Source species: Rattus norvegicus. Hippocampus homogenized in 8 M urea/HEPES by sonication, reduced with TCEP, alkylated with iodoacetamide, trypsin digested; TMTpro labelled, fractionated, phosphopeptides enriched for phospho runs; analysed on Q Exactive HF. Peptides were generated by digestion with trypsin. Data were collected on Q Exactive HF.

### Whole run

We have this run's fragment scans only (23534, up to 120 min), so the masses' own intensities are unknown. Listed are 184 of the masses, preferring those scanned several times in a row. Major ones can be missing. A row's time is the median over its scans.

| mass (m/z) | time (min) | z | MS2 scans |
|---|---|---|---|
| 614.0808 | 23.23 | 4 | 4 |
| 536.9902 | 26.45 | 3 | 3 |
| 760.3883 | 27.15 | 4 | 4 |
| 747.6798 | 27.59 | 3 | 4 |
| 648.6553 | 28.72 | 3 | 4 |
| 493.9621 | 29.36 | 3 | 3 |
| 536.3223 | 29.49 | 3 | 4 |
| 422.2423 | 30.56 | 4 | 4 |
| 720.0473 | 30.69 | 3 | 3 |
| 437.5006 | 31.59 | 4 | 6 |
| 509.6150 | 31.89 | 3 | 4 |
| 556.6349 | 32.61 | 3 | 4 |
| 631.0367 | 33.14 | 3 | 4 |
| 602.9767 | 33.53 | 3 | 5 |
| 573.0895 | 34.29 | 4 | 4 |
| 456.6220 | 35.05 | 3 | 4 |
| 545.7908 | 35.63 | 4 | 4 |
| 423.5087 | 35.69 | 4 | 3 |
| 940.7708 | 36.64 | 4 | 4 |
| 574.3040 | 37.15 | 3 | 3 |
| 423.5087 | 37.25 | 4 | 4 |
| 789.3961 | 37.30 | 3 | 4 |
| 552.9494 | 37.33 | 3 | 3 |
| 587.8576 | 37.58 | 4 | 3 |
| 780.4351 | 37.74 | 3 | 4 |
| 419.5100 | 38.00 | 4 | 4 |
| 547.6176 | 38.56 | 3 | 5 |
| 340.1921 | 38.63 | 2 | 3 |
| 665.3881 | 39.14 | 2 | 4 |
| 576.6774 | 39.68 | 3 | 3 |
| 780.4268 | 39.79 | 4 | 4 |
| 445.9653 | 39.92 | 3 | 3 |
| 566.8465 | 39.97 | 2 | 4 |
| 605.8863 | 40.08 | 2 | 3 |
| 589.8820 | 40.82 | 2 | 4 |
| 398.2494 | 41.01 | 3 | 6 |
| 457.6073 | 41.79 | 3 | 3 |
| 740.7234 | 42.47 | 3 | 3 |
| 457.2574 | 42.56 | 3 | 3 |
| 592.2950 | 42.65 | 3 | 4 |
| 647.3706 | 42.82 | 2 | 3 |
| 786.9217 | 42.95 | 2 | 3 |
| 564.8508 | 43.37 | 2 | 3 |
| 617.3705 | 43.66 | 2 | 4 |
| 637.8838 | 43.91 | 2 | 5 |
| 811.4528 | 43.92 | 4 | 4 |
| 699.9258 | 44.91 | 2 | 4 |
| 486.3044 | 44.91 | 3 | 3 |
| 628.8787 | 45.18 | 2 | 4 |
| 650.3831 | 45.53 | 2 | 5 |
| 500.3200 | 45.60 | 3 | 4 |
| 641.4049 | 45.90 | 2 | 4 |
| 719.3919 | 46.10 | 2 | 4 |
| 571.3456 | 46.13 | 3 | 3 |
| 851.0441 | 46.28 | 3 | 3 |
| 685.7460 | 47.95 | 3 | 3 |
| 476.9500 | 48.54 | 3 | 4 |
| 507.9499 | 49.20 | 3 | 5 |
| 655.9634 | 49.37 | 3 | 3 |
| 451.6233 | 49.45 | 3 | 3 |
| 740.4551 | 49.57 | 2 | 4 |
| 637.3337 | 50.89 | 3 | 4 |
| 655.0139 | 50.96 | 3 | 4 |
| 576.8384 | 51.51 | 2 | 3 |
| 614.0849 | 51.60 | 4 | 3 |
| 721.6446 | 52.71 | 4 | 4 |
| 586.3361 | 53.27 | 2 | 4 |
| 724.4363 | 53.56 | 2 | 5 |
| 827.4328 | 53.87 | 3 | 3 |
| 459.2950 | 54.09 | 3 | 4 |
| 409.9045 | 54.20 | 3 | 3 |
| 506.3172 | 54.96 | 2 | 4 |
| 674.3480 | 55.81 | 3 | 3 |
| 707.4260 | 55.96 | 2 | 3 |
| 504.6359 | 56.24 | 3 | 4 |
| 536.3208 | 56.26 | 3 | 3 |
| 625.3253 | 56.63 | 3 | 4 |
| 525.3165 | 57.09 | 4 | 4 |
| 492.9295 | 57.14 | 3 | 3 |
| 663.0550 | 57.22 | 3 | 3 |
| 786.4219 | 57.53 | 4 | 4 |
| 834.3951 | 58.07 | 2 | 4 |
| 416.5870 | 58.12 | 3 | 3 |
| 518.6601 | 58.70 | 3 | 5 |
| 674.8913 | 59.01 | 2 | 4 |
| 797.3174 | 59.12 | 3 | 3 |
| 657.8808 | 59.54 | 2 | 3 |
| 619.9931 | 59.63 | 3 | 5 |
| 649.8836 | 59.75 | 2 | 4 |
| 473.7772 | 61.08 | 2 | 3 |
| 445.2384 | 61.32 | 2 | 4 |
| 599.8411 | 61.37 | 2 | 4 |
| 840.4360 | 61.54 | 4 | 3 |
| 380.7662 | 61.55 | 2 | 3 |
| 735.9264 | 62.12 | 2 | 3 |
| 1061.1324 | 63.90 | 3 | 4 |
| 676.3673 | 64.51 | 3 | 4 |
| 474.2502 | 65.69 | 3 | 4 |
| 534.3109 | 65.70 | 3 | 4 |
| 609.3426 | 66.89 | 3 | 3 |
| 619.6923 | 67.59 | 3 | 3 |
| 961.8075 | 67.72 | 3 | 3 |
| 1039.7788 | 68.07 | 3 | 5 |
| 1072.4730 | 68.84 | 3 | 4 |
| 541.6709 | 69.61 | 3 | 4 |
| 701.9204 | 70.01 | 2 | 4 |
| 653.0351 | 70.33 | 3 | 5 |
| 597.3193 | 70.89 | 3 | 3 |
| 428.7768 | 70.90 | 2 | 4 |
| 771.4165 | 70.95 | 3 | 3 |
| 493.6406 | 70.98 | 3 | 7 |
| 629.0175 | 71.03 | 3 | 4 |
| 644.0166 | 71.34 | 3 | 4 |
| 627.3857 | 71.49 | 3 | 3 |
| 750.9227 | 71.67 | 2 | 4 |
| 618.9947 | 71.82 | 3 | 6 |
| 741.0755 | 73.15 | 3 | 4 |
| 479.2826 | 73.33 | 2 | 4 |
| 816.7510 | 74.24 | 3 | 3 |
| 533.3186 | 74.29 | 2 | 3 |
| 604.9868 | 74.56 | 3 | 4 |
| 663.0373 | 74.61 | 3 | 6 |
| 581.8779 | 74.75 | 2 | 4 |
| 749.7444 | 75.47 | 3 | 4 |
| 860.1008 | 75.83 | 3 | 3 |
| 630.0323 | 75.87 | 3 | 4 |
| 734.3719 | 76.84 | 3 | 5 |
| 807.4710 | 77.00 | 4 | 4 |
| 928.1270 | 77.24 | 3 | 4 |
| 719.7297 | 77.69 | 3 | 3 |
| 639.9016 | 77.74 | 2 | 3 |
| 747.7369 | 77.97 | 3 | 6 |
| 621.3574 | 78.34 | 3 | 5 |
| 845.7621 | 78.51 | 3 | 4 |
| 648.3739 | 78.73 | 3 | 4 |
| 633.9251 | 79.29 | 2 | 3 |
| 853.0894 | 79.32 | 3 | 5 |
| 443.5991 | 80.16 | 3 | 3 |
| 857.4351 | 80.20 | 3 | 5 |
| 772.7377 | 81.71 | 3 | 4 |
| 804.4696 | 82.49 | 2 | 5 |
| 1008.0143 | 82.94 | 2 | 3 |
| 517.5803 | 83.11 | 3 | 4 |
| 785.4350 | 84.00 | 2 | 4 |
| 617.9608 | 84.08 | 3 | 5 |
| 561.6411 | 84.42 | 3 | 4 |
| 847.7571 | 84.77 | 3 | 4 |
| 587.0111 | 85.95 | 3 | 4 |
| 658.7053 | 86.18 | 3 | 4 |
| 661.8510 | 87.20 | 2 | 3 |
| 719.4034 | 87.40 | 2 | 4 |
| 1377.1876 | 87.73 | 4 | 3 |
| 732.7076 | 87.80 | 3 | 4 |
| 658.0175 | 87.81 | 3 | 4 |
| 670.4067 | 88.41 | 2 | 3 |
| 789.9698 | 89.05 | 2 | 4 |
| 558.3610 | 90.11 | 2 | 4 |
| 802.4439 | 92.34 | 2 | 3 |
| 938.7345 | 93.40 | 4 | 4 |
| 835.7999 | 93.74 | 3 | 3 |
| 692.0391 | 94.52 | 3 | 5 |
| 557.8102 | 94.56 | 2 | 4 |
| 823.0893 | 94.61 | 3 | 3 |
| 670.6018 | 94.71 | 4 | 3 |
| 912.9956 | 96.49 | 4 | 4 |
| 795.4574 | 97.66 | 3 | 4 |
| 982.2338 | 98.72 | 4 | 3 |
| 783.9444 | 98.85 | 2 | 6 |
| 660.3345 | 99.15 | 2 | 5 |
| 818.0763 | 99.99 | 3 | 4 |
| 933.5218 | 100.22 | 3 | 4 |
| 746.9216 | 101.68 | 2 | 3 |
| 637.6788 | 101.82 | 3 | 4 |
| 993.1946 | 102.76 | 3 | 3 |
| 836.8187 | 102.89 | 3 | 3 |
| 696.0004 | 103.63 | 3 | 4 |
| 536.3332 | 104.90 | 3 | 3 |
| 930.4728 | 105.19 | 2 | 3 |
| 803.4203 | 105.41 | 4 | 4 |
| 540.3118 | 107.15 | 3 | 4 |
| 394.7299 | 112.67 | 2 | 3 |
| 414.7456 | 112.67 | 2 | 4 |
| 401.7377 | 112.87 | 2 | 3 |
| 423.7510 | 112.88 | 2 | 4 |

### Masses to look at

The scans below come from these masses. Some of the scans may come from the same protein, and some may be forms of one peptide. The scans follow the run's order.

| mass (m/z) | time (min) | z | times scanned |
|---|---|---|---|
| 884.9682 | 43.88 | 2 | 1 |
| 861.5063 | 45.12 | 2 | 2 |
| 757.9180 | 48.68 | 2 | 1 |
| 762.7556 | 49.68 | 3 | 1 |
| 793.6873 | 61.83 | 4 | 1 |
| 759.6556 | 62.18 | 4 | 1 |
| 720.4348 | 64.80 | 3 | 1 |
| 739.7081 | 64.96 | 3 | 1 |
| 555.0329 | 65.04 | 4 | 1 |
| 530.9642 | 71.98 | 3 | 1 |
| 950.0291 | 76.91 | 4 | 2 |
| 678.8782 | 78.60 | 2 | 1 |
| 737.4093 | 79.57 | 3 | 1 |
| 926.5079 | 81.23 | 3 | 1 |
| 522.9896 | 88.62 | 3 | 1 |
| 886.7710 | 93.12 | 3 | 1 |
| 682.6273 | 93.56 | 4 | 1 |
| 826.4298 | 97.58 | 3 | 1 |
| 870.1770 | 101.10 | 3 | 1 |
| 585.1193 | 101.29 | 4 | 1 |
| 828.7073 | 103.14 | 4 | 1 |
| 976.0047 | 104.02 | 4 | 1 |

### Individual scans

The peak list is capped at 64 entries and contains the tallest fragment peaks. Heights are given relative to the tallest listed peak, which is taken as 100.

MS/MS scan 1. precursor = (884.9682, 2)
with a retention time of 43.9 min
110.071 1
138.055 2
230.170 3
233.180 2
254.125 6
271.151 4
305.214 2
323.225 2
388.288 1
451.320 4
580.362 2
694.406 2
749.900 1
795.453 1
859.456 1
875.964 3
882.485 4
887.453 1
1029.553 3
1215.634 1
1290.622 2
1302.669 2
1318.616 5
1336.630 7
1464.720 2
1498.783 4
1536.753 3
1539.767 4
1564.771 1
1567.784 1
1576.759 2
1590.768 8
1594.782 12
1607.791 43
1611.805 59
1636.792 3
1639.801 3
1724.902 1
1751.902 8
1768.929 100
Leading candidate: NRPVSWFSTNEK[TMTpro] (90%)
Source protein: Isoform 2 of Leukocyte surface antigen CD47 (Cd47, P97829-2) (or a close relative)
Fragment annotation: b2-NH3 254.125, b2 271.151, intact tag 305.214, y1 451.320, y2 580.362, y3 694.406, y10^2+ 749.900, y4 795.453, a7 859.456, precursor-H2O^2+ 875.964, y5 882.485, b7 887.453, y6 1029.553, y7 1215.634, a11 1290.622, y8 1302.669, b11 1318.616, y10 1498.783, precursor 1768.929

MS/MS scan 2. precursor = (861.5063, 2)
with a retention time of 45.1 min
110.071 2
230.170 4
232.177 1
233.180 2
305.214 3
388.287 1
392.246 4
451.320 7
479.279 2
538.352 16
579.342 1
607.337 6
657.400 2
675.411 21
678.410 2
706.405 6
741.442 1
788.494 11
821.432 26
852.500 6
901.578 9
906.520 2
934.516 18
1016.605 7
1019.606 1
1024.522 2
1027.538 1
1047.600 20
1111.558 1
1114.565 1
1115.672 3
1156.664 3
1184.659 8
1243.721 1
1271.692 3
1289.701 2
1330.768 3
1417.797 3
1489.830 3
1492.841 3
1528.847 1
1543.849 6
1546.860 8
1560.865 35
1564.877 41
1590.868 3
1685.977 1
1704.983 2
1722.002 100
Leading candidate: [TMTpro]-SSQVDILHSK[TMTpro] (99%)
Source protein: Ermin (Ermn, Q5RJL0)
Fragment annotation: imm H 110.071, intact tag 305.214, b1 392.246, y1 451.320, b2 479.279, y2 538.352, a3 579.342, b3 607.337, y3-H2O 657.400, y3 675.411, a4 678.410, b4 706.405, y4 788.494, b5 821.432, precursor-H2O^2+ 852.500, y5 901.578, a6 906.520, b6 934.516, y6 1016.605, a7 1019.606, b7 1047.600, y7 1115.672, a8 1156.664, b8 1184.659, y8 1243.721, b9 1271.692, y9 1330.768, precursor 1722.002

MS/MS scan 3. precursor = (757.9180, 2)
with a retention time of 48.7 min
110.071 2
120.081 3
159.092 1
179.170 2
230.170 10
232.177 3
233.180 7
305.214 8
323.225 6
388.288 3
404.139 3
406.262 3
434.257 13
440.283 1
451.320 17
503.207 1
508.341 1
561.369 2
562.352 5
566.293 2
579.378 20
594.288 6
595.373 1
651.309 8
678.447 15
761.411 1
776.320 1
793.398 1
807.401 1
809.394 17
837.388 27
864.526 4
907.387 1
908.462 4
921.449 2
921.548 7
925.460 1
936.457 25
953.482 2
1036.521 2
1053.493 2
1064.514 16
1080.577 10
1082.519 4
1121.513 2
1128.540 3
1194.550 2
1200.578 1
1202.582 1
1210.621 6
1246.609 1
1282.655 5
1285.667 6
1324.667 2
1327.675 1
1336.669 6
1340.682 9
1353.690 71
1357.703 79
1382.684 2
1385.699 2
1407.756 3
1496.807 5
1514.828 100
Leading candidate: [TMTpro]-EC[Carbamidomethyl]GWVQK[TMTpro] (99%)
Source protein: Spondin-1 (Spon1, P35446)
Fragment annotation: imm W 159.092, intact tag 305.214, int C[Carbamidomethyl]GW 404.139, a1 406.262, b1 434.257, y1 451.320, int C[Carbamidomethyl]GWV 503.207, y2-H2O 561.369, y2-NH3 562.352, a2 566.293, y2 579.378, b2 594.288, b3 651.309, y3 678.447, a4 809.394, b4 837.388, y4 864.526, a5 908.462, y5 921.548, b5 936.457, a6 1036.521, b6 1064.514, precursor 1514.828

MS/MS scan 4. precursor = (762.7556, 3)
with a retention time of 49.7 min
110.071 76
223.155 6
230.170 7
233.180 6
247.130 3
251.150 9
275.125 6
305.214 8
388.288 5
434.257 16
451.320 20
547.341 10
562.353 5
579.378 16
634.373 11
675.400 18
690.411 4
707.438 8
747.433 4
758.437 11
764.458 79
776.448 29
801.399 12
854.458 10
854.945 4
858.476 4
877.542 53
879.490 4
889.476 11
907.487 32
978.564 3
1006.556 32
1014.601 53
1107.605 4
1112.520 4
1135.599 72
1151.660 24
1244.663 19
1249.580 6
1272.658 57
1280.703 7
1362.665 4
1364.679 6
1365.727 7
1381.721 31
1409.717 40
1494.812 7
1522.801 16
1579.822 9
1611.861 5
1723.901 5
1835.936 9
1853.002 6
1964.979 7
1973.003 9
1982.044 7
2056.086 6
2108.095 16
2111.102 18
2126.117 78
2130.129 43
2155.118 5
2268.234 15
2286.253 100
Leading candidate: [TMTpro]-ELQTMVEHHLGQQK[TMTpro] (99%)
Source protein: Protein phosphatase 1 regulatory subunit 1A (Ppp1r1a, P19103)
Fragment annotation: imm H 110.071, int HL-CO 223.155, int HH-CO 247.130, int HL 251.150, int HH 275.125, intact tag 305.214, b1 434.257, y1 451.320, b2 547.341, y2-NH3 562.353, y2 579.378, b3 675.400, y3-NH3 690.411, y3 707.438, y4-NH3 747.433, b4-H2O 758.437, y4 764.458, b4 776.448, y5 877.542, a5 879.490, b5-H2O 889.476, b5 907.487, a6 978.564, b6 1006.556, y6 1014.601, a7 1107.605, b7 1135.599, y7 1151.660, a8 1244.663, b8 1272.658, y8 1280.703, a9 1381.721, b9 1409.717, a10 1494.812, b10 1522.801, b11 1579.822, y11 1611.861, b13 1835.936, y13 1853.002, precursor 2286.253

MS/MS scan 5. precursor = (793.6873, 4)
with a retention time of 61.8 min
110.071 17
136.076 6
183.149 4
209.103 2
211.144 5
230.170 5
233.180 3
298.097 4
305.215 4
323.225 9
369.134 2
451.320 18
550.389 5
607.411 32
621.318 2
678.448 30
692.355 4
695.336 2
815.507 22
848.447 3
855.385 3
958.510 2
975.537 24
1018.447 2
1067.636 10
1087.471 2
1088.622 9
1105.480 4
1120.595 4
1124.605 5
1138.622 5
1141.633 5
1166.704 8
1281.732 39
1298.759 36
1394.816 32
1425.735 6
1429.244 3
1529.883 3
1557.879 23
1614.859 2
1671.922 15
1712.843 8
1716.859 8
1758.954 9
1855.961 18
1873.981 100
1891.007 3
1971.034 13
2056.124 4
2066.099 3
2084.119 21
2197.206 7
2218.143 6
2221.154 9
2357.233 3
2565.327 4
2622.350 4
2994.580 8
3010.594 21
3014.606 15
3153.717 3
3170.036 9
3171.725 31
Leading candidate: [TMTpro]-NK[TMTpro]SEVDLYNSDPLIC[Carbamidomethyl]HAGVK[TMTpro] (99%)
Source protein: Monoglyceride lipase (Mgll, Q8R431)
Fragment annotation: imm H 110.071, imm Y 136.076, int PL-CO 183.149, int HA 209.103, int PL 211.144, int C[Carbamidomethyl]H 298.097, intact tag 305.215, int C[Carbamidomethyl]HA 369.134, y1 451.320, y2 550.389, y3 607.411, int PLIC[Carbamidomethyl]H 621.318, y4 678.448, int PLIC[Carbamidomethyl]HA 692.355, y5 815.507, y6-NH3 958.510, y6 975.537, b4 1067.636, y7 1088.622, b5 1166.704, b6 1281.732, y9 1298.759, b7 1394.816, a8 1529.883, b8 1557.879, y12 1614.859, b9 1671.922, b10 1758.954, b11-H2O 1855.961, b11 1873.981, y14 1891.007, b12 1971.034, a13 2056.124, b13-H2O 2066.099, b13 2084.119, b14 2197.206, b15 2357.233, b17 2565.327, b18 2622.350, precursor 3171.725

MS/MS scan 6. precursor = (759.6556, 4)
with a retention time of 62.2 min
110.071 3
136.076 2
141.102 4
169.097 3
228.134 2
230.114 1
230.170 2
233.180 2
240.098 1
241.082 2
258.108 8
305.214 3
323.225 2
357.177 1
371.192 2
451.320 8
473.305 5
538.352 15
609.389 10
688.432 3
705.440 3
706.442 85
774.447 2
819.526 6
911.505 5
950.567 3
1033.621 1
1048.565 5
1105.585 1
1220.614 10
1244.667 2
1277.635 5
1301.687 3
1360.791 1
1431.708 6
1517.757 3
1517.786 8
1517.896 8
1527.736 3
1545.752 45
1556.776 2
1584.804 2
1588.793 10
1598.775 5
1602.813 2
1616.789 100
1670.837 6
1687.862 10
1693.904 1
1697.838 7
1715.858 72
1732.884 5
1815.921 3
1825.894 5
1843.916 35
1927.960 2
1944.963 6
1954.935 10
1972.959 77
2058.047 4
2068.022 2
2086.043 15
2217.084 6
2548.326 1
Leading candidate: [TMTpro]-PAPGFHHGDGPGNAVQEIMIPASK[TMTpro] (99%)
Source protein: Far upstream element-binding protein 1 (Fubp1, Q32PX7)
Fragment annotation: imm H 110.071, int AP-CO 141.102, int AP 169.097, int VQ 228.134, int QE-CO 230.114, int QE-H2O 240.098, int QE 258.108, intact tag 305.214, int VQE 357.177, int QEI 371.192, y1 451.320, b2 473.305, y2 538.352, y3 609.389, y4-H2O 688.432, y4 706.442, b5 774.447, y5 819.526, b6 911.505, y6 950.567, b7 1048.565, b8 1105.585, b9 1220.614, b10 1277.635, b12 1431.708, a13 1517.757, b13-H2O 1527.736, b13 1545.752, a14 1588.793, b14-H2O 1598.775, b14 1616.789, a15 1687.862, b15-H2O 1697.838, b15 1715.858, a16 1815.921, b16-H2O 1825.894, b16 1843.916, a17 1944.963, b17-H2O 1954.935, b17 1972.959, a18 2058.047, b18-H2O 2068.022, b18 2086.043, b19 2217.084

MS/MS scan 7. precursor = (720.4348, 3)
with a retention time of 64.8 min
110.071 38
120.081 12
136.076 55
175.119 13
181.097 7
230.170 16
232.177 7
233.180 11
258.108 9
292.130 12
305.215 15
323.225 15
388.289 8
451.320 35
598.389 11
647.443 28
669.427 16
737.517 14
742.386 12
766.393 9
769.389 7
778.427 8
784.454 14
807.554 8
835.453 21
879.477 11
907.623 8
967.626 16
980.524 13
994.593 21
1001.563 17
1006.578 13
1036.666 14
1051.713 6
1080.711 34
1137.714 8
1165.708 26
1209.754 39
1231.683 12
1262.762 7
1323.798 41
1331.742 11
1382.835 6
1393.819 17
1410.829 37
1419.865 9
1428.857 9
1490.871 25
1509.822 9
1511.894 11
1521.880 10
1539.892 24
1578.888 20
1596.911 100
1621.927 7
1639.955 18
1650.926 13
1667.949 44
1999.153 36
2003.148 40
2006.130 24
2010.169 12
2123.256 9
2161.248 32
Leading candidate: [TMTpro]-K[TMTpro]AVEEPLN[Deamidated]AFK[TMTpro] (99%)
Source protein: Isoform 2 of Leukocyte surface antigen CD47 (Cd47, P97829-2) (or a close relative)
Fragment annotation: imm F 120.081, intact tag 305.215, y1 451.320, y2 598.389, y3 669.427, b1 737.517, y4 784.454, b3 907.623, y6 994.593, b4 1036.666, a5 1137.714, b5 1165.708, b6 1262.762, b8 1490.871

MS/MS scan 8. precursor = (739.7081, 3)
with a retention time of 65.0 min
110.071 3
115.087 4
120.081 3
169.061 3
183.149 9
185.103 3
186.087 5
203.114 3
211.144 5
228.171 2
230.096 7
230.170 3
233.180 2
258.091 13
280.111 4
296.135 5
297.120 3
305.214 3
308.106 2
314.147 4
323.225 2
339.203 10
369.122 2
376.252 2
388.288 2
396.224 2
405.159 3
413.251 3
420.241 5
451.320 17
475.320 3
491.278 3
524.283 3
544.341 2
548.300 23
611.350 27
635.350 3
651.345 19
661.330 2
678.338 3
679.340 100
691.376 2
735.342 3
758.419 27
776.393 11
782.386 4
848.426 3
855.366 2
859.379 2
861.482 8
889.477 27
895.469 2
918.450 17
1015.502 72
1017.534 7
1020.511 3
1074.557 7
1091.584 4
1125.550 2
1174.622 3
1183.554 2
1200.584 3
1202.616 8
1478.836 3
Leading candidate: [TMTpro]-DAGMPIQGQPC[Carbamidomethyl]FC[Carbamidomethyl]K[TMTpro] (99%)
Source protein: Protein argonaute-1 (Ago1, D4AC38)
Fragment annotation: imm F 120.081, int PI-CO 183.149, int QG 186.087, int PI 211.144, int PC[Carbamidomethyl]-CO 230.096, int PC[Carbamidomethyl] 258.091, int C[Carbamidomethyl]F-CO 280.111, intact tag 305.214, int C[Carbamidomethyl]F 308.106, int QGQ 314.147, int PIQ 339.203, int PIQG 396.224, int PC[Carbamidomethyl]F 405.159, b1 420.241, y1 451.320, b2 491.278, int PIQGQ 524.283, b3 548.300, y2 611.350, a4 651.345, b4-H2O 661.330, b4 679.340, y3 758.419, b5 776.393, a6 861.482, b6 889.477, y4 918.450, y5 1015.502, b7 1017.534, b8 1074.557, a9 1174.622, y7-NH3 1183.554, y7 1200.584, b9 1202.616

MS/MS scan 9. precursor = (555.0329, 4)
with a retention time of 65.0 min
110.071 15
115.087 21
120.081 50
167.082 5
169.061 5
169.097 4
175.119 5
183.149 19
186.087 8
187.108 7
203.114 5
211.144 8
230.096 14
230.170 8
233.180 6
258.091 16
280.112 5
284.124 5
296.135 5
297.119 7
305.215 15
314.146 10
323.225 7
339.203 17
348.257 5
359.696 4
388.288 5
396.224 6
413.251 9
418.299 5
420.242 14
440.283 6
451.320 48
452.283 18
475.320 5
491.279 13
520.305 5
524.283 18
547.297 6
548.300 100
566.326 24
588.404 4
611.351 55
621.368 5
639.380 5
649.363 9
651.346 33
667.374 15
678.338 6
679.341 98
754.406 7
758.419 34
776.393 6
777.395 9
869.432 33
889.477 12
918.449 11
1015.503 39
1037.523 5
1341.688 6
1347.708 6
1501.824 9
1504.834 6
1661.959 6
Same neutral mass as scan 8, in a different charge state and at about the same time. The peaks in common include scan 8's b4, b5, b6, y1, y2, y3, y4 and y5.
Leading candidate: [TMTpro]-DAGMPIQGQPC[Carbamidomethyl]FC[Carbamidomethyl]K[TMTpro] (99%)
Source protein: Protein argonaute-1 (Ago1, D4AC38)
Fragment annotation: imm F 120.081, int PI-CO 183.149, int QG 186.087, int PI 211.144, int PC[Carbamidomethyl]-CO 230.096, int PC[Carbamidomethyl] 258.091, intact tag 305.215, int QGQ 314.146, int PIQ 339.203, int PIQG 396.224, b1 420.242, y1 451.320, b2 491.279, a3 520.305, int PIQGQ 524.283, b3 548.300, y2 611.351, a4 651.346, b4 679.341, y3 758.419, b5 776.393, b6 889.477, y4 918.449, y5 1015.503

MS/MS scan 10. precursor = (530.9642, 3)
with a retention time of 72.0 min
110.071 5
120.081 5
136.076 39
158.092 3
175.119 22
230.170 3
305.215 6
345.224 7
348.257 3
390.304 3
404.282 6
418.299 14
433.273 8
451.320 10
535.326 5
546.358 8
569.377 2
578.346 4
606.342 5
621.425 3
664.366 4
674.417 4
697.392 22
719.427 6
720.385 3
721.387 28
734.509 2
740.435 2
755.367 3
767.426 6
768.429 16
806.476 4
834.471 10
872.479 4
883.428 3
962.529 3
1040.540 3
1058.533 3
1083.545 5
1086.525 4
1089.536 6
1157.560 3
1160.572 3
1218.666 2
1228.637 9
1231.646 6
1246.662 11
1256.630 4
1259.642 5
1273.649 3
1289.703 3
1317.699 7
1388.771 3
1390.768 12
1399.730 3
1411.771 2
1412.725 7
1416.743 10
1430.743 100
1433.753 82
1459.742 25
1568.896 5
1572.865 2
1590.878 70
Leading candidate: no reliable match

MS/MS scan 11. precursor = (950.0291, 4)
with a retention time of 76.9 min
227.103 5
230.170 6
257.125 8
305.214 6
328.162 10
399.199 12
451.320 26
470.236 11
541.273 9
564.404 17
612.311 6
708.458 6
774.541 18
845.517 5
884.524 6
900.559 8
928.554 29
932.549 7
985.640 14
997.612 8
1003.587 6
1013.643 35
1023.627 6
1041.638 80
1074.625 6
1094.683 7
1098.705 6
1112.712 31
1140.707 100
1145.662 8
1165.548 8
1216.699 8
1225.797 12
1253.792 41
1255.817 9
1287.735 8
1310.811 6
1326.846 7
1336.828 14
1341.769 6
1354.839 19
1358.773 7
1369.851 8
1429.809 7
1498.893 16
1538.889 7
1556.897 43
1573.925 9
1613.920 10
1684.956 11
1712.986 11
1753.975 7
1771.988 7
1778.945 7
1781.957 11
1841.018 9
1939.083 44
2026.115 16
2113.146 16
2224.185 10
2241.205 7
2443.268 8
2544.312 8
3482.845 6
Leading candidate: [TMTpro]-RPTPATLVLTSDQSSPEVDEDRIPNPLLK[TMTpro] (99%)
Source protein: Protein phosphatase 1 regulatory subunit 1A (Ppp1r1a, P19103)
Fragment annotation: int PE 227.103, intact tag 305.214, y1 451.320, y2 564.404, y4 774.541, a6 900.559, b6 928.554, y6 985.640, a7 1013.643, b7-H2O 1023.627, b7 1041.638, a8 1112.712, b8 1140.707, a9 1225.797, b9 1253.792, a10 1326.846, b10-H2O 1336.828, b10 1354.839, y9 1369.851, y10 1498.893, b12-H2O 1538.889, b12 1556.897, y11 1613.920, b13 1684.956, y12 1712.986, b14-H2O 1753.975, b14 1771.988, b15-H2O 1841.018, y14 1939.083, y15 2026.115, y16 2113.146, y17-NH3 2224.185, y17 2241.205, y19 2443.268, y20 2544.312

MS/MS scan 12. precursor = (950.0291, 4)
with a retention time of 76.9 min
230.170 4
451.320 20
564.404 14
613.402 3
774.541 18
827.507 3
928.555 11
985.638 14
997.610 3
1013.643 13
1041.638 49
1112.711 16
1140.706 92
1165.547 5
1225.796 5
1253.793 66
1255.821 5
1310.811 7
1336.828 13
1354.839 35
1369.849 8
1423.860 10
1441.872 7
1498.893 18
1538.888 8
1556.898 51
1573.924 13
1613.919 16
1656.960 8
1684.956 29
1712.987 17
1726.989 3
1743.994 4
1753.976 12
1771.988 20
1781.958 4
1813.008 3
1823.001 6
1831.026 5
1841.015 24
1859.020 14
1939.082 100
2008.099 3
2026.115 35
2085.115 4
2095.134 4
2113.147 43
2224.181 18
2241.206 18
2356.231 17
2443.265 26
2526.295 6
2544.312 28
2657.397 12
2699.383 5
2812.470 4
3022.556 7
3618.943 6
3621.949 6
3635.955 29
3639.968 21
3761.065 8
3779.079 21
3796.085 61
Same precursor as scan 11 and at about the same time. Shared peaks include scan 11's y11, y12, y14, y15, y16, y17, y19 and y20.
Leading candidate: [TMTpro]-RPTPATLVLTSDQSSPEVDEDRIPNPLLK[TMTpro] (99%)
Source protein: Protein phosphatase 1 regulatory subunit 1A (Ppp1r1a, P19103)
Fragment annotation: y1 451.320, y2 564.404, y4 774.541, b5 827.507, b6 928.555, y6 985.638, a7 1013.643, b7 1041.638, a8 1112.711, b8 1140.706, a9 1225.796, b9 1253.793, b10-H2O 1336.828, b10 1354.839, y9 1369.849, b11-H2O 1423.860, b11 1441.872, y10 1498.893, b12-H2O 1538.888, b12 1556.898, y11 1613.919, a13 1656.960, b13 1684.956, y12 1712.987, a14 1743.994, b14-H2O 1753.976, b14 1771.988, a15 1831.026, b15-H2O 1841.015, b15 1859.020, y14 1939.082, y15-H2O 2008.099, y15 2026.115, b17 2085.115, y16-H2O 2095.134, y16 2113.147, y17-NH3 2224.181, y17 2241.206, y18 2356.231, y19 2443.265, y20 2544.312, y21 2657.397, b22 2699.383, b23 2812.470

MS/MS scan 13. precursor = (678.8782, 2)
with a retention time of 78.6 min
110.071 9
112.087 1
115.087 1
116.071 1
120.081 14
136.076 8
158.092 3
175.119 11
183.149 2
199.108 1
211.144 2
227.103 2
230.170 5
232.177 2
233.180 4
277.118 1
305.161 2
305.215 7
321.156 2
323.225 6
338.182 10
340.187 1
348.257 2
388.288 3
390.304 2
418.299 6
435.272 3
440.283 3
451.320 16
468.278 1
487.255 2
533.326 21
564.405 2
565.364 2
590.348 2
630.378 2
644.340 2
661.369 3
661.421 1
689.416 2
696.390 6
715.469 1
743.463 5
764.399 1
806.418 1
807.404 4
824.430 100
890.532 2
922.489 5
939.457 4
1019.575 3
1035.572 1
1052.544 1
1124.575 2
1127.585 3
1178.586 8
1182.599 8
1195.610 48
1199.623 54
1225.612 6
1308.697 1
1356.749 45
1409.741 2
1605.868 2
Leading candidate: [TMTpro]-LDYPEIFR (95%)
Source protein: SET binding factor 2 (Sbf2, A0A8I6A009)
Fragment annotation: imm R-NH3 112.087, imm F 120.081, imm Y 136.076, y1-NH3 158.092, y1 175.119, int PE-CO 199.108, int PE 227.103, y2-NH3 305.161, intact tag 305.215, int PEI 340.187, a1 390.304, b1 418.299, y3 435.272, int PEIF 487.255, b2 533.326, y5-NH3 644.340, y5 661.369, b3 696.390, y6-H2O 806.418, y6-NH3 807.404, y6 824.430, b5 922.489, y7 939.457, b6 1035.572, precursor 1356.749
Likely co-fragmented peptide: [TMTpro]-LDPLFEYR/2 at m/z 678.88, with y2 338.182, b3 630.378, b4 743.463, b5 890.532, b6 1019.575

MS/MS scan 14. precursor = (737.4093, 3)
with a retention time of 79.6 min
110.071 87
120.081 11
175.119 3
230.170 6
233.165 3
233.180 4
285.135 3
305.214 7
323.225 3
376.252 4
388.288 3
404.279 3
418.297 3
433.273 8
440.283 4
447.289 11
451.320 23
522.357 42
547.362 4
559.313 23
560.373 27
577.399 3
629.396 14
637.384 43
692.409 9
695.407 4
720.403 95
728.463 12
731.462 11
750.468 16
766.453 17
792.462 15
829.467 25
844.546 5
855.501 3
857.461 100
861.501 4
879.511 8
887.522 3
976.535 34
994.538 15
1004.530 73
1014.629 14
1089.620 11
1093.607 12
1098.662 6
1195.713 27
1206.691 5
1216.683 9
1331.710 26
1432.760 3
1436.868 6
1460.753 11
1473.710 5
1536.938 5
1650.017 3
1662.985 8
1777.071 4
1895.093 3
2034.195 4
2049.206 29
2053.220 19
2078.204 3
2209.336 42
Leading candidate: [TMTpro]-AALC[Carbamidomethyl]HFIVDELN[Deamidated]AK[TMTpro] (99%)
Source protein: Beta-soluble NSF attachment protein (Napb, P85969)
Fragment annotation: imm H 110.071, imm F 120.081, int HF 285.135, intact tag 305.214, b1 376.252, b2 447.289, y1 451.320, y2 522.357, b7^2+ 559.313, b3 560.373, y3 637.384, a4 692.409, b4 720.403, y4 750.468, a5 829.467, b5 857.461, y5-H2O 861.501, y5 879.511, y6-H2O 976.535, y6 994.538, b6 1004.530, y7 1093.607, y8 1206.691, b8 1216.683, b9 1331.710, a10 1432.760, b10 1460.753

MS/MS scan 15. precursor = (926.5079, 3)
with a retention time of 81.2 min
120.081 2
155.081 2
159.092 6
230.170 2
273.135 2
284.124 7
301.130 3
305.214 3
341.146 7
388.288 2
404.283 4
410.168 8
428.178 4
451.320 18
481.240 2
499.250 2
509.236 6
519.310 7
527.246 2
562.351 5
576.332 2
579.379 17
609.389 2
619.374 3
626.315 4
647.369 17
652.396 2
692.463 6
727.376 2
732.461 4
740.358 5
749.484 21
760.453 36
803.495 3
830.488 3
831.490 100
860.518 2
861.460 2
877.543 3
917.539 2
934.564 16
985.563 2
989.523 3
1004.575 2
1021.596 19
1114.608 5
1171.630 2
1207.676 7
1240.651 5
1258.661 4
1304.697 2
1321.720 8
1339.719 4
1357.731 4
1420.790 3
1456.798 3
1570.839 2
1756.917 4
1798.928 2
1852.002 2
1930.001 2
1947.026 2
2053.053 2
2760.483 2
Leading candidate: [TMTpro]-VDGALAPGEGSVVNWSGQGLQK[TMTpro] (99%)
Source protein: Centrosomal protein of 97 kDa (Cep97, D4AC95)
Fragment annotation: int PG 155.081, imm W 159.092, int NW-CO 273.135, int PGE 284.124, int NW 301.130, intact tag 305.214, int PGEG 341.146, b1 404.283, int PGEGS 428.178, y1 451.320, b2 519.310, int PGEGSV 527.246, y2-NH3 562.351, b3 576.332, y2 579.379, a4 619.374, b4 647.369, y3 692.463, y4-NH3 732.461, y4 749.484, b5 760.453, a6 803.495, b6 831.490, y5-NH3 860.518, y5 877.543, y6-NH3 917.539, y6 934.564, b8 985.563, y7-NH3 1004.575, y7 1021.596, b9 1114.608, b10 1171.630, y8 1207.676, b11-H2O 1240.651, b11 1258.661, y9-NH3 1304.697, y9 1321.720, b12-H2O 1339.719, b12 1357.731, y10 1420.790, b13 1456.798, b14 1570.839, b15 1756.917, y16-NH3 1930.001, y16 1947.026

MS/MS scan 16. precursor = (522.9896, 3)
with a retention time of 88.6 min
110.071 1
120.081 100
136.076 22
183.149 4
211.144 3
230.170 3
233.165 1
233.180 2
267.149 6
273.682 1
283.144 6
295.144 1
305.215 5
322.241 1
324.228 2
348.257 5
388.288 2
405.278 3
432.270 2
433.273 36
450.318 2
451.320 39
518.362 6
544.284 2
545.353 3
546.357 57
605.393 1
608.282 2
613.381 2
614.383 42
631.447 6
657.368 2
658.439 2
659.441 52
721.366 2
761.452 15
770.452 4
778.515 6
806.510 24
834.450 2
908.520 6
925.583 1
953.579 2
Leading candidate: [TMTpro]-QLLFFYK[TMTpro] (99%)
Source protein: Ubiquitin-protein ligase E3C (Ube3c, D3ZHB7)
Fragment annotation: imm F 120.081, imm Y 136.076, int FF-CO 267.149, int FF 295.144, intact tag 305.215, a1 405.278, b1 433.273, y1 451.320, a2 518.362, b2 546.357, y2 614.383, a3 631.447, b3 659.441, y3 761.452, a4 778.515, b4 806.510, y4 908.520, a5 925.583, b5 953.579

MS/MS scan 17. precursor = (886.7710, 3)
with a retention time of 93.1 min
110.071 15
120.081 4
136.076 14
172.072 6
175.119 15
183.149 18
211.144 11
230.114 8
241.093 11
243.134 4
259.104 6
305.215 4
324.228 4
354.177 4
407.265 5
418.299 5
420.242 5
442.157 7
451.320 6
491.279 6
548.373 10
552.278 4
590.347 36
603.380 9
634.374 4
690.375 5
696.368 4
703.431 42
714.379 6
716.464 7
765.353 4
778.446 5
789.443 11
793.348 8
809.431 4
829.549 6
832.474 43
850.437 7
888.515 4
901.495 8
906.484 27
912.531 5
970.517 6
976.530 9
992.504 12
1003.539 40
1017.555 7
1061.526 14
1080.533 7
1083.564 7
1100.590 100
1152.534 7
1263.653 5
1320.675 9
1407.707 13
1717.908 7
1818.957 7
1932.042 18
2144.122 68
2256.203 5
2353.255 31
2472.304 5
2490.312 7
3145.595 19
Leading candidate: [TMTpro]-DAVLEC[Carbamidomethyl]C[Carbamidomethyl]VSGYPPPSFTWLR (99%)
Source protein: Netrin receptor DCC (Dcc, Q63155)
Fragment annotation: imm F 120.081, imm Y 136.076, y1 175.119, int LE 243.134, intact tag 305.215, b1 420.242, b2 491.279, b3 590.347, b4 703.431, y6 809.431, b5 832.474, y7 906.484, b6 992.504, y8 1003.539, y9-NH3 1083.564, y9 1100.590, b7 1152.534, y10 1263.653, y11 1320.675, y12 1407.707

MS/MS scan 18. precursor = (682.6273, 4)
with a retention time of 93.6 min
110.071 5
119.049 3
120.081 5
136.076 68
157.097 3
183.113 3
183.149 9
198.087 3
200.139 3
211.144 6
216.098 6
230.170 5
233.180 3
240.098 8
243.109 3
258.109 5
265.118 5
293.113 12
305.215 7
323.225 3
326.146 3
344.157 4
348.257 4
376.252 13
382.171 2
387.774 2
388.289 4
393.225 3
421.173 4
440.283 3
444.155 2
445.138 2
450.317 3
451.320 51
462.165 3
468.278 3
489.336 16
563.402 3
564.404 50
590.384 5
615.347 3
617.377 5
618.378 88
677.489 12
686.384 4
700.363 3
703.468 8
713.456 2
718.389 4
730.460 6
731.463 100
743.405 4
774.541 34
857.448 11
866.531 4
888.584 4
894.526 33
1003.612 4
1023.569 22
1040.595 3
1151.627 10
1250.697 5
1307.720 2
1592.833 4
Leading candidate: [TMTpro]-AIEIYEQVGANTMDNPLLK[TMTpro] (99%)
Source protein: Beta-soluble NSF attachment protein (Napb, P85969)
Fragment annotation: imm Y 136.076, int VG 157.097, int PL-CO 183.149, int NT-H2O 198.087, int PL 211.144, int NT 216.098, int EQ-H2O 240.098, int GAN 243.109, int EQ 258.109, int YE-CO 265.118, int YE 293.113, intact tag 305.215, int GANT 344.157, a1 348.257, b1 376.252, y4^2+ 387.774, int YEQ 421.173, y1 451.320, int NTMD 462.165, b2 489.336, y2 564.404, a3 590.384, b3 618.378, y3 677.489, a4 703.468, b4-H2O 713.456, b4 731.463, y4 774.541, a5 866.531, y5 888.584, b5 894.526, y6 1003.612, b6 1023.569, b7 1151.627, b8 1250.697, b9 1307.720

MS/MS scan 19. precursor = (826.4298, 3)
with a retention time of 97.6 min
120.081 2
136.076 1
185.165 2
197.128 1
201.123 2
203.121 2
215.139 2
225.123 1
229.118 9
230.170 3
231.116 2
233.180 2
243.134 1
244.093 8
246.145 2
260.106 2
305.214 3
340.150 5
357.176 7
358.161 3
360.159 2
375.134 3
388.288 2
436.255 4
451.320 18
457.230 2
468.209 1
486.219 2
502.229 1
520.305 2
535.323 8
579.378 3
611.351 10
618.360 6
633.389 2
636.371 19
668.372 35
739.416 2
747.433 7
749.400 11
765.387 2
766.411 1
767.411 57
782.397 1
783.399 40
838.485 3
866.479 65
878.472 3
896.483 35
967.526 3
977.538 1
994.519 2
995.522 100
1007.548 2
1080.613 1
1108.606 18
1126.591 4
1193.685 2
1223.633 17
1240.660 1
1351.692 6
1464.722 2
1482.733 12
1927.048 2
Leading candidate: [TMTpro]-MVTMVEIDQMVIDGC[Carbamidomethyl]K[TMTpro] (99%)
Source protein: Spermine synthase (Sms, Q3MIE9)
Fragment annotation: int VT 201.123, int MV-CO 203.121, int EI-CO 215.139, int EI-H2O 225.123, int VE 229.118, int MV 231.116, int EI 243.134, int DQ 244.093, int QM 260.106, intact tag 305.214, int EID-H2O 340.150, int IDQ 357.176, int EID 358.161, int MVE 360.159, int DQM 375.134, b1 436.255, y1 451.320, int VEID 457.230, int EIDQ 486.219, b2 535.323, y2 611.351, b3-H2O 618.360, b3 636.371, y3 668.372, a4 739.416, b4-H2O 749.400, y4-H2O 765.387, b4 767.411, y4 783.399, a5 838.485, b5 866.479, y5-H2O 878.472, y5 896.483, a6 967.526, y6-H2O 977.538, b6 995.522, a7 1080.613, b7 1108.606, y7 1126.591, b8 1223.633, b9 1351.692, b10-H2O 1464.722, b10 1482.733

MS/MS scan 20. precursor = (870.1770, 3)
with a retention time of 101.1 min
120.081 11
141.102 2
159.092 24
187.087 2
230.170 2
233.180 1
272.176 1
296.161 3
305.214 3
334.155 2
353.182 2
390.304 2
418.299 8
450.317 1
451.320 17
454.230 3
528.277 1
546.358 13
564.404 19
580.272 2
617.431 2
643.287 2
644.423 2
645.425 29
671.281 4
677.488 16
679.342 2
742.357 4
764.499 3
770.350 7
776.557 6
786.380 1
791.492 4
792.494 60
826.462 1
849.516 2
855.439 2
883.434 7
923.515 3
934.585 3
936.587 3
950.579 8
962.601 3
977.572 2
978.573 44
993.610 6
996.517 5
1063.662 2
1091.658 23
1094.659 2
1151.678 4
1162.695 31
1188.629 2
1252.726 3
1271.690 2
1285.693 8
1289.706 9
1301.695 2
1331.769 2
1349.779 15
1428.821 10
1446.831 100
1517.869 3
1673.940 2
Leading candidate: [TMTpro]-IQVFWIAPPTGTGC[Carbamidomethyl]VILK[TMTpro] (99%)
Source protein: Spondin-1 (Spon1, P35446)
Fragment annotation: imm F 120.081, imm W 159.092, int PPT 296.161, intact tag 305.214, int FW 334.155, int PPTG 353.182, a1 390.304, b1 418.299, y1 451.320, int PPTGT 454.230, b2 546.358, y2 564.404, a3 617.431, b3 645.425, y3 677.488, a4 764.499, y4 776.557, b4 792.494, y5 936.587, a5 950.579, b5 978.573, y6 993.610, a6 1063.662, b6 1091.658, y7 1094.659, y8 1151.678, b7 1162.695, y9 1252.726, y10-H2O 1331.769, y10 1349.779, y11-H2O 1428.821, y11 1446.831, y12 1517.869

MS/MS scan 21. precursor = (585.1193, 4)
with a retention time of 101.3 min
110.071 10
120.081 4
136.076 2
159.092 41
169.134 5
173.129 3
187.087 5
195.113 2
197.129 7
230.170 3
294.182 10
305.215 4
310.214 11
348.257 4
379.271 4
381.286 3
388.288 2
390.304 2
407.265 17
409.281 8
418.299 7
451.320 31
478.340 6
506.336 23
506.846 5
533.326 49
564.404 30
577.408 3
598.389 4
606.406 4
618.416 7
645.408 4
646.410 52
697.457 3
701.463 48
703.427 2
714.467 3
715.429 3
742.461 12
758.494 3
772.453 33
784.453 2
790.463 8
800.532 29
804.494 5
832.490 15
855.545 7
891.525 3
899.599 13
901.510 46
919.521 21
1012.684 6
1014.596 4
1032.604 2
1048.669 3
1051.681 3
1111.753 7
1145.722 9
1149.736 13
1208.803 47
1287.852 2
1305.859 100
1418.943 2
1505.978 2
Leading candidate: [TMTpro]-LDLWSLPPVLVVHLK[TMTpro] (99%)
Source protein: Ubiquitin carboxyl-terminal hydrolase 15 (Usp15, Q9R085)
Fragment annotation: imm H 110.071, imm W 159.092, int PV-CO 169.134, int PP 195.113, int PV 197.129, int PPV 294.182, intact tag 305.215, int PVL 310.214, a1 390.304, int LPPV 407.265, int PVLV 409.281, b1 418.299, y1 451.320, int PPVLV 506.336, y6^2+ 506.846, b2 533.326, y2 564.404, a3 618.416, int PVLVVH 645.408, b3 646.410, y3 701.463, y4 800.532, a4 804.494, b4 832.490, a5 891.525, y5 899.599, b5-H2O 901.510, b5 919.521, y6 1012.684, b6-H2O 1014.596, b6 1032.604, y7 1111.753, y8 1208.803, y9 1305.859, y10 1418.943, y11 1505.978

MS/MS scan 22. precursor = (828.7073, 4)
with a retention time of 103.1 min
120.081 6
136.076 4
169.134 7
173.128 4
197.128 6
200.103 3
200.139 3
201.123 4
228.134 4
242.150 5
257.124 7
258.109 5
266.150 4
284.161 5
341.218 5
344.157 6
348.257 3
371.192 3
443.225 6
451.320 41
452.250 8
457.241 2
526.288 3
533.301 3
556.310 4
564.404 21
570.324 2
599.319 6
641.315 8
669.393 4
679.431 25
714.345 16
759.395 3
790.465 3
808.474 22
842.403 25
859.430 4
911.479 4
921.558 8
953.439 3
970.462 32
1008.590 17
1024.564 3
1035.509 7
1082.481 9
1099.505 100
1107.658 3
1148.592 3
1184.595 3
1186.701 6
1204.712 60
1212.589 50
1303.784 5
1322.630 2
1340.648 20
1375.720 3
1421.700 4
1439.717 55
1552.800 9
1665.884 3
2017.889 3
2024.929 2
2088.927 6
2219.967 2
Leading candidate: [TMTpro]-M[Oxidation]FDQQEIQVLISGAQVPVSLEDLK[TMTpro] (99%)
Source protein: Ubiquitin-protein ligase E3C (Ube3c, D3ZHB7)
Fragment annotation: imm F 120.081, int VP-CO 169.134, int IS-CO 173.128, int VP 197.128, int AQ 200.103, int QV-CO 200.139, int IS 201.123, int QV 228.134, int IQ 242.150, int QQ 257.124, int QE 258.109, int PVS-H2O 266.150, int PVS 284.161, int IQV 341.218, int SGAQ 344.157, int QEI 371.192, y1 451.320, b1 452.250, int PVSLE 526.288, y2 564.404, b2 599.319, int PVSLED 641.315, y3 679.431, b3 714.345, y4-H2O 790.465, y4 808.474, b4 842.403, y5 921.558, b5-NH3 953.439, b5 970.462, y6 1008.590, b6-CH4SO 1035.509, b6-NH3 1082.481, b6 1099.505, y7 1107.658, b7-CH4SO 1148.592, a7 1184.595, y8-H2O 1186.701, y8 1204.712, b7 1212.589, y9 1303.784, b8-H2O 1322.630, b8 1340.648, b9-CH4SO 1375.720, b9-H2O 1421.700, b9 1439.717, b10 1552.800, b11 1665.884

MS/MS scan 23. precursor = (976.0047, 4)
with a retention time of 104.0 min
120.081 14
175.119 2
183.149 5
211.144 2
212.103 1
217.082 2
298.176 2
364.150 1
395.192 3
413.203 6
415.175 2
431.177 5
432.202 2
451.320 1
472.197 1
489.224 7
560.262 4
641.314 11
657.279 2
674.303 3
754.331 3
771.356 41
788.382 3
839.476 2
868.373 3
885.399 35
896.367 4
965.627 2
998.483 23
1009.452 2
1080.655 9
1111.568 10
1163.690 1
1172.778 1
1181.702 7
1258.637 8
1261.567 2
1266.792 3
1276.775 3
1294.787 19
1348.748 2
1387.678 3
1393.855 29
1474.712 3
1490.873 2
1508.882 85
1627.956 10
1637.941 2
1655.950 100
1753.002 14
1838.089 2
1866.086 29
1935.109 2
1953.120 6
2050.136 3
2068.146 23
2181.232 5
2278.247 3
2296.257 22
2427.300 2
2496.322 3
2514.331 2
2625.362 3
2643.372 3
Leading candidate: [TMTpro]-DK[TMTpro]LDTLVDFPISDLDMSEFLINPNAGPC[Carbamidomethyl]R (99%)
Source protein: Ubiquitin carboxyl-terminal hydrolase 15 (Usp15, Q9R085)
Fragment annotation: imm F 120.081, y1 175.119, int PI-CO 183.149, int PI 211.144, int NP 212.103, int DT 217.082, int PIS 298.176, int SEF 364.150, int PISD 413.203, y3-NH3 415.175, int SDLD 431.177, y3 432.202, y4-NH3 472.197, y4 489.224, y5 560.262, int PISDLD 641.314, y6-NH3 657.279, y6 674.303, y7-NH3 754.331, y7 771.356, y8-NH3 868.373, y8 885.399, b3 965.627, y9 998.483, y18-H2O^2+ 1009.452, b4 1080.655, y10 1111.568, b5-H2O 1163.690, b5 1181.702, y11 1258.637, a6 1266.792, b6-H2O 1276.775, b6 1294.787, y12 1387.678, b7 1393.855, y13 1474.712, b8-H2O 1490.873, b8 1508.882, a9 1627.956, b9-H2O 1637.941, b9 1655.950, b10 1753.002, a11 1838.089, b11 1866.086, b12-H2O 1935.109, b12 1953.120, b13-H2O 2050.136, b13 2068.146, b14 2181.232, b15-H2O 2278.247, b15 2296.257, b16 2427.300, b17-H2O 2496.322, b17 2514.331, b18-H2O 2625.362, b18 2643.372

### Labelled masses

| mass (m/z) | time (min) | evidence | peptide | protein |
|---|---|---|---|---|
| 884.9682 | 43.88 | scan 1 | NRPVSWFSTNEK[TMTpro] | Cd47 (or a close relative) |
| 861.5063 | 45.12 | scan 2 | [TMTpro]-SSQVDILHSK[TMTpro] | Ermn |
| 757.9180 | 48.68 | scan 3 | [TMTpro]-EC[Carbamidomethyl]GWVQK[TMTpro] | Spon1 |
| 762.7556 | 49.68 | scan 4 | [TMTpro]-ELQTMVEHHLGQQK[TMTpro] | Ppp1r1a |
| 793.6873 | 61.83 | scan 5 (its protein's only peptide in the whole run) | [TMTpro]-NK[TMTpro]SEVDLYNSDPLIC[Carbamidomethyl]HAGVK[TMTpro] | Mgll (rests on one peptide) |
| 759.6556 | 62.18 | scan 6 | [TMTpro]-PAPGFHHGDGPGNAVQEIMIPASK[TMTpro] | Fubp1 |
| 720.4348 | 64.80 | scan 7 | [TMTpro]-K[TMTpro]AVEEPLN[Deamidated]AFK[TMTpro] | Cd47 (or a close relative) |
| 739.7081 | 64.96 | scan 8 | [TMTpro]-DAGMPIQGQPC[Carbamidomethyl]FC[Carbamidomethyl]K[TMTpro] | Ago1 |
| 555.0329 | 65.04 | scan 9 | [TMTpro]-DAGMPIQGQPC[Carbamidomethyl]FC[Carbamidomethyl]K[TMTpro] | Ago1 |
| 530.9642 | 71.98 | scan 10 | not assigned | - |
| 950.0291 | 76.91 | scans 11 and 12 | [TMTpro]-RPTPATLVLTSDQSSPEVDEDRIPNPLLK[TMTpro] | Ppp1r1a |
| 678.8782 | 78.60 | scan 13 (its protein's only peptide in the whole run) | [TMTpro]-LDYPEIFR | Sbf2 (rests on one peptide) |
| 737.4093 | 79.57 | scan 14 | [TMTpro]-AALC[Carbamidomethyl]HFIVDELN[Deamidated]AK[TMTpro] | Napb |
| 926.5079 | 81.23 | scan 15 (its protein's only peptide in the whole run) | [TMTpro]-VDGALAPGEGSVVNWSGQGLQK[TMTpro] | Cep97 (rests on one peptide) |
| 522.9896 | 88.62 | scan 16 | [TMTpro]-QLLFFYK[TMTpro] | Ube3c |
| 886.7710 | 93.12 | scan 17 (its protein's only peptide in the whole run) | [TMTpro]-DAVLEC[Carbamidomethyl]C[Carbamidomethyl]VSGYPPPSFTWLR | Dcc (rests on one peptide) |
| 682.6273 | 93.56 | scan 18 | [TMTpro]-AIEIYEQVGANTMDNPLLK[TMTpro] | Napb |
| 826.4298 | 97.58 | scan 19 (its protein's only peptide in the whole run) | [TMTpro]-MVTMVEIDQMVIDGC[Carbamidomethyl]K[TMTpro] | Sms (rests on one peptide) |
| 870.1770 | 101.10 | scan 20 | [TMTpro]-IQVFWIAPPTGTGC[Carbamidomethyl]VILK[TMTpro] | Spon1 |
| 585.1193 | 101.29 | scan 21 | [TMTpro]-LDLWSLPPVLVVHLK[TMTpro] | Usp15 |
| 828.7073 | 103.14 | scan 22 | [TMTpro]-M[Oxidation]FDQQEIQVLISGAQVPVSLEDLK[TMTpro] | Ube3c |
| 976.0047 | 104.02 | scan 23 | [TMTpro]-DK[TMTpro]LDTLVDFPISDLDMSEFLINPNAGPC[Carbamidomethyl]R | Usp15 |

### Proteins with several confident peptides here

- Scans 1 and 7: 2 peptides of Isoform 2 of Leukocyte surface antigen CD47 (Cd47, P97829-2). These scans cover residues 126-137 and 299-309 of its 318 residues. Each could also come from a close relative.
- Scans 3 and 20: 2 peptides of Spondin-1 (Spon1, P35446). These scans cover residues 143-160 and 339-345 of its 807 residues.
- Scans 4, 11 and 12: 2 peptides of Protein phosphatase 1 regulatory subunit 1A (Ppp1r1a, P19103). These scans cover residues 33-61 and 83-96 of its 171 residues.
- Scans 14 and 18: 2 peptides of Beta-soluble NSF attachment protein (Napb, P85969). These scans cover residues 180-198 and 208-221 of its 297 residues.
- Scans 16 and 22: 2 peptides of Ubiquitin-protein ligase E3C (Ube3c, D3ZHB7). These scans cover residues 100-106 and 954-977 of its 1083 residues.
- Scans 21 and 23: 2 peptides of Ubiquitin carboxyl-terminal hydrolase 15 (Usp15, Q9R085). These scans cover residues 793-807 and 817-845 of its 952 residues.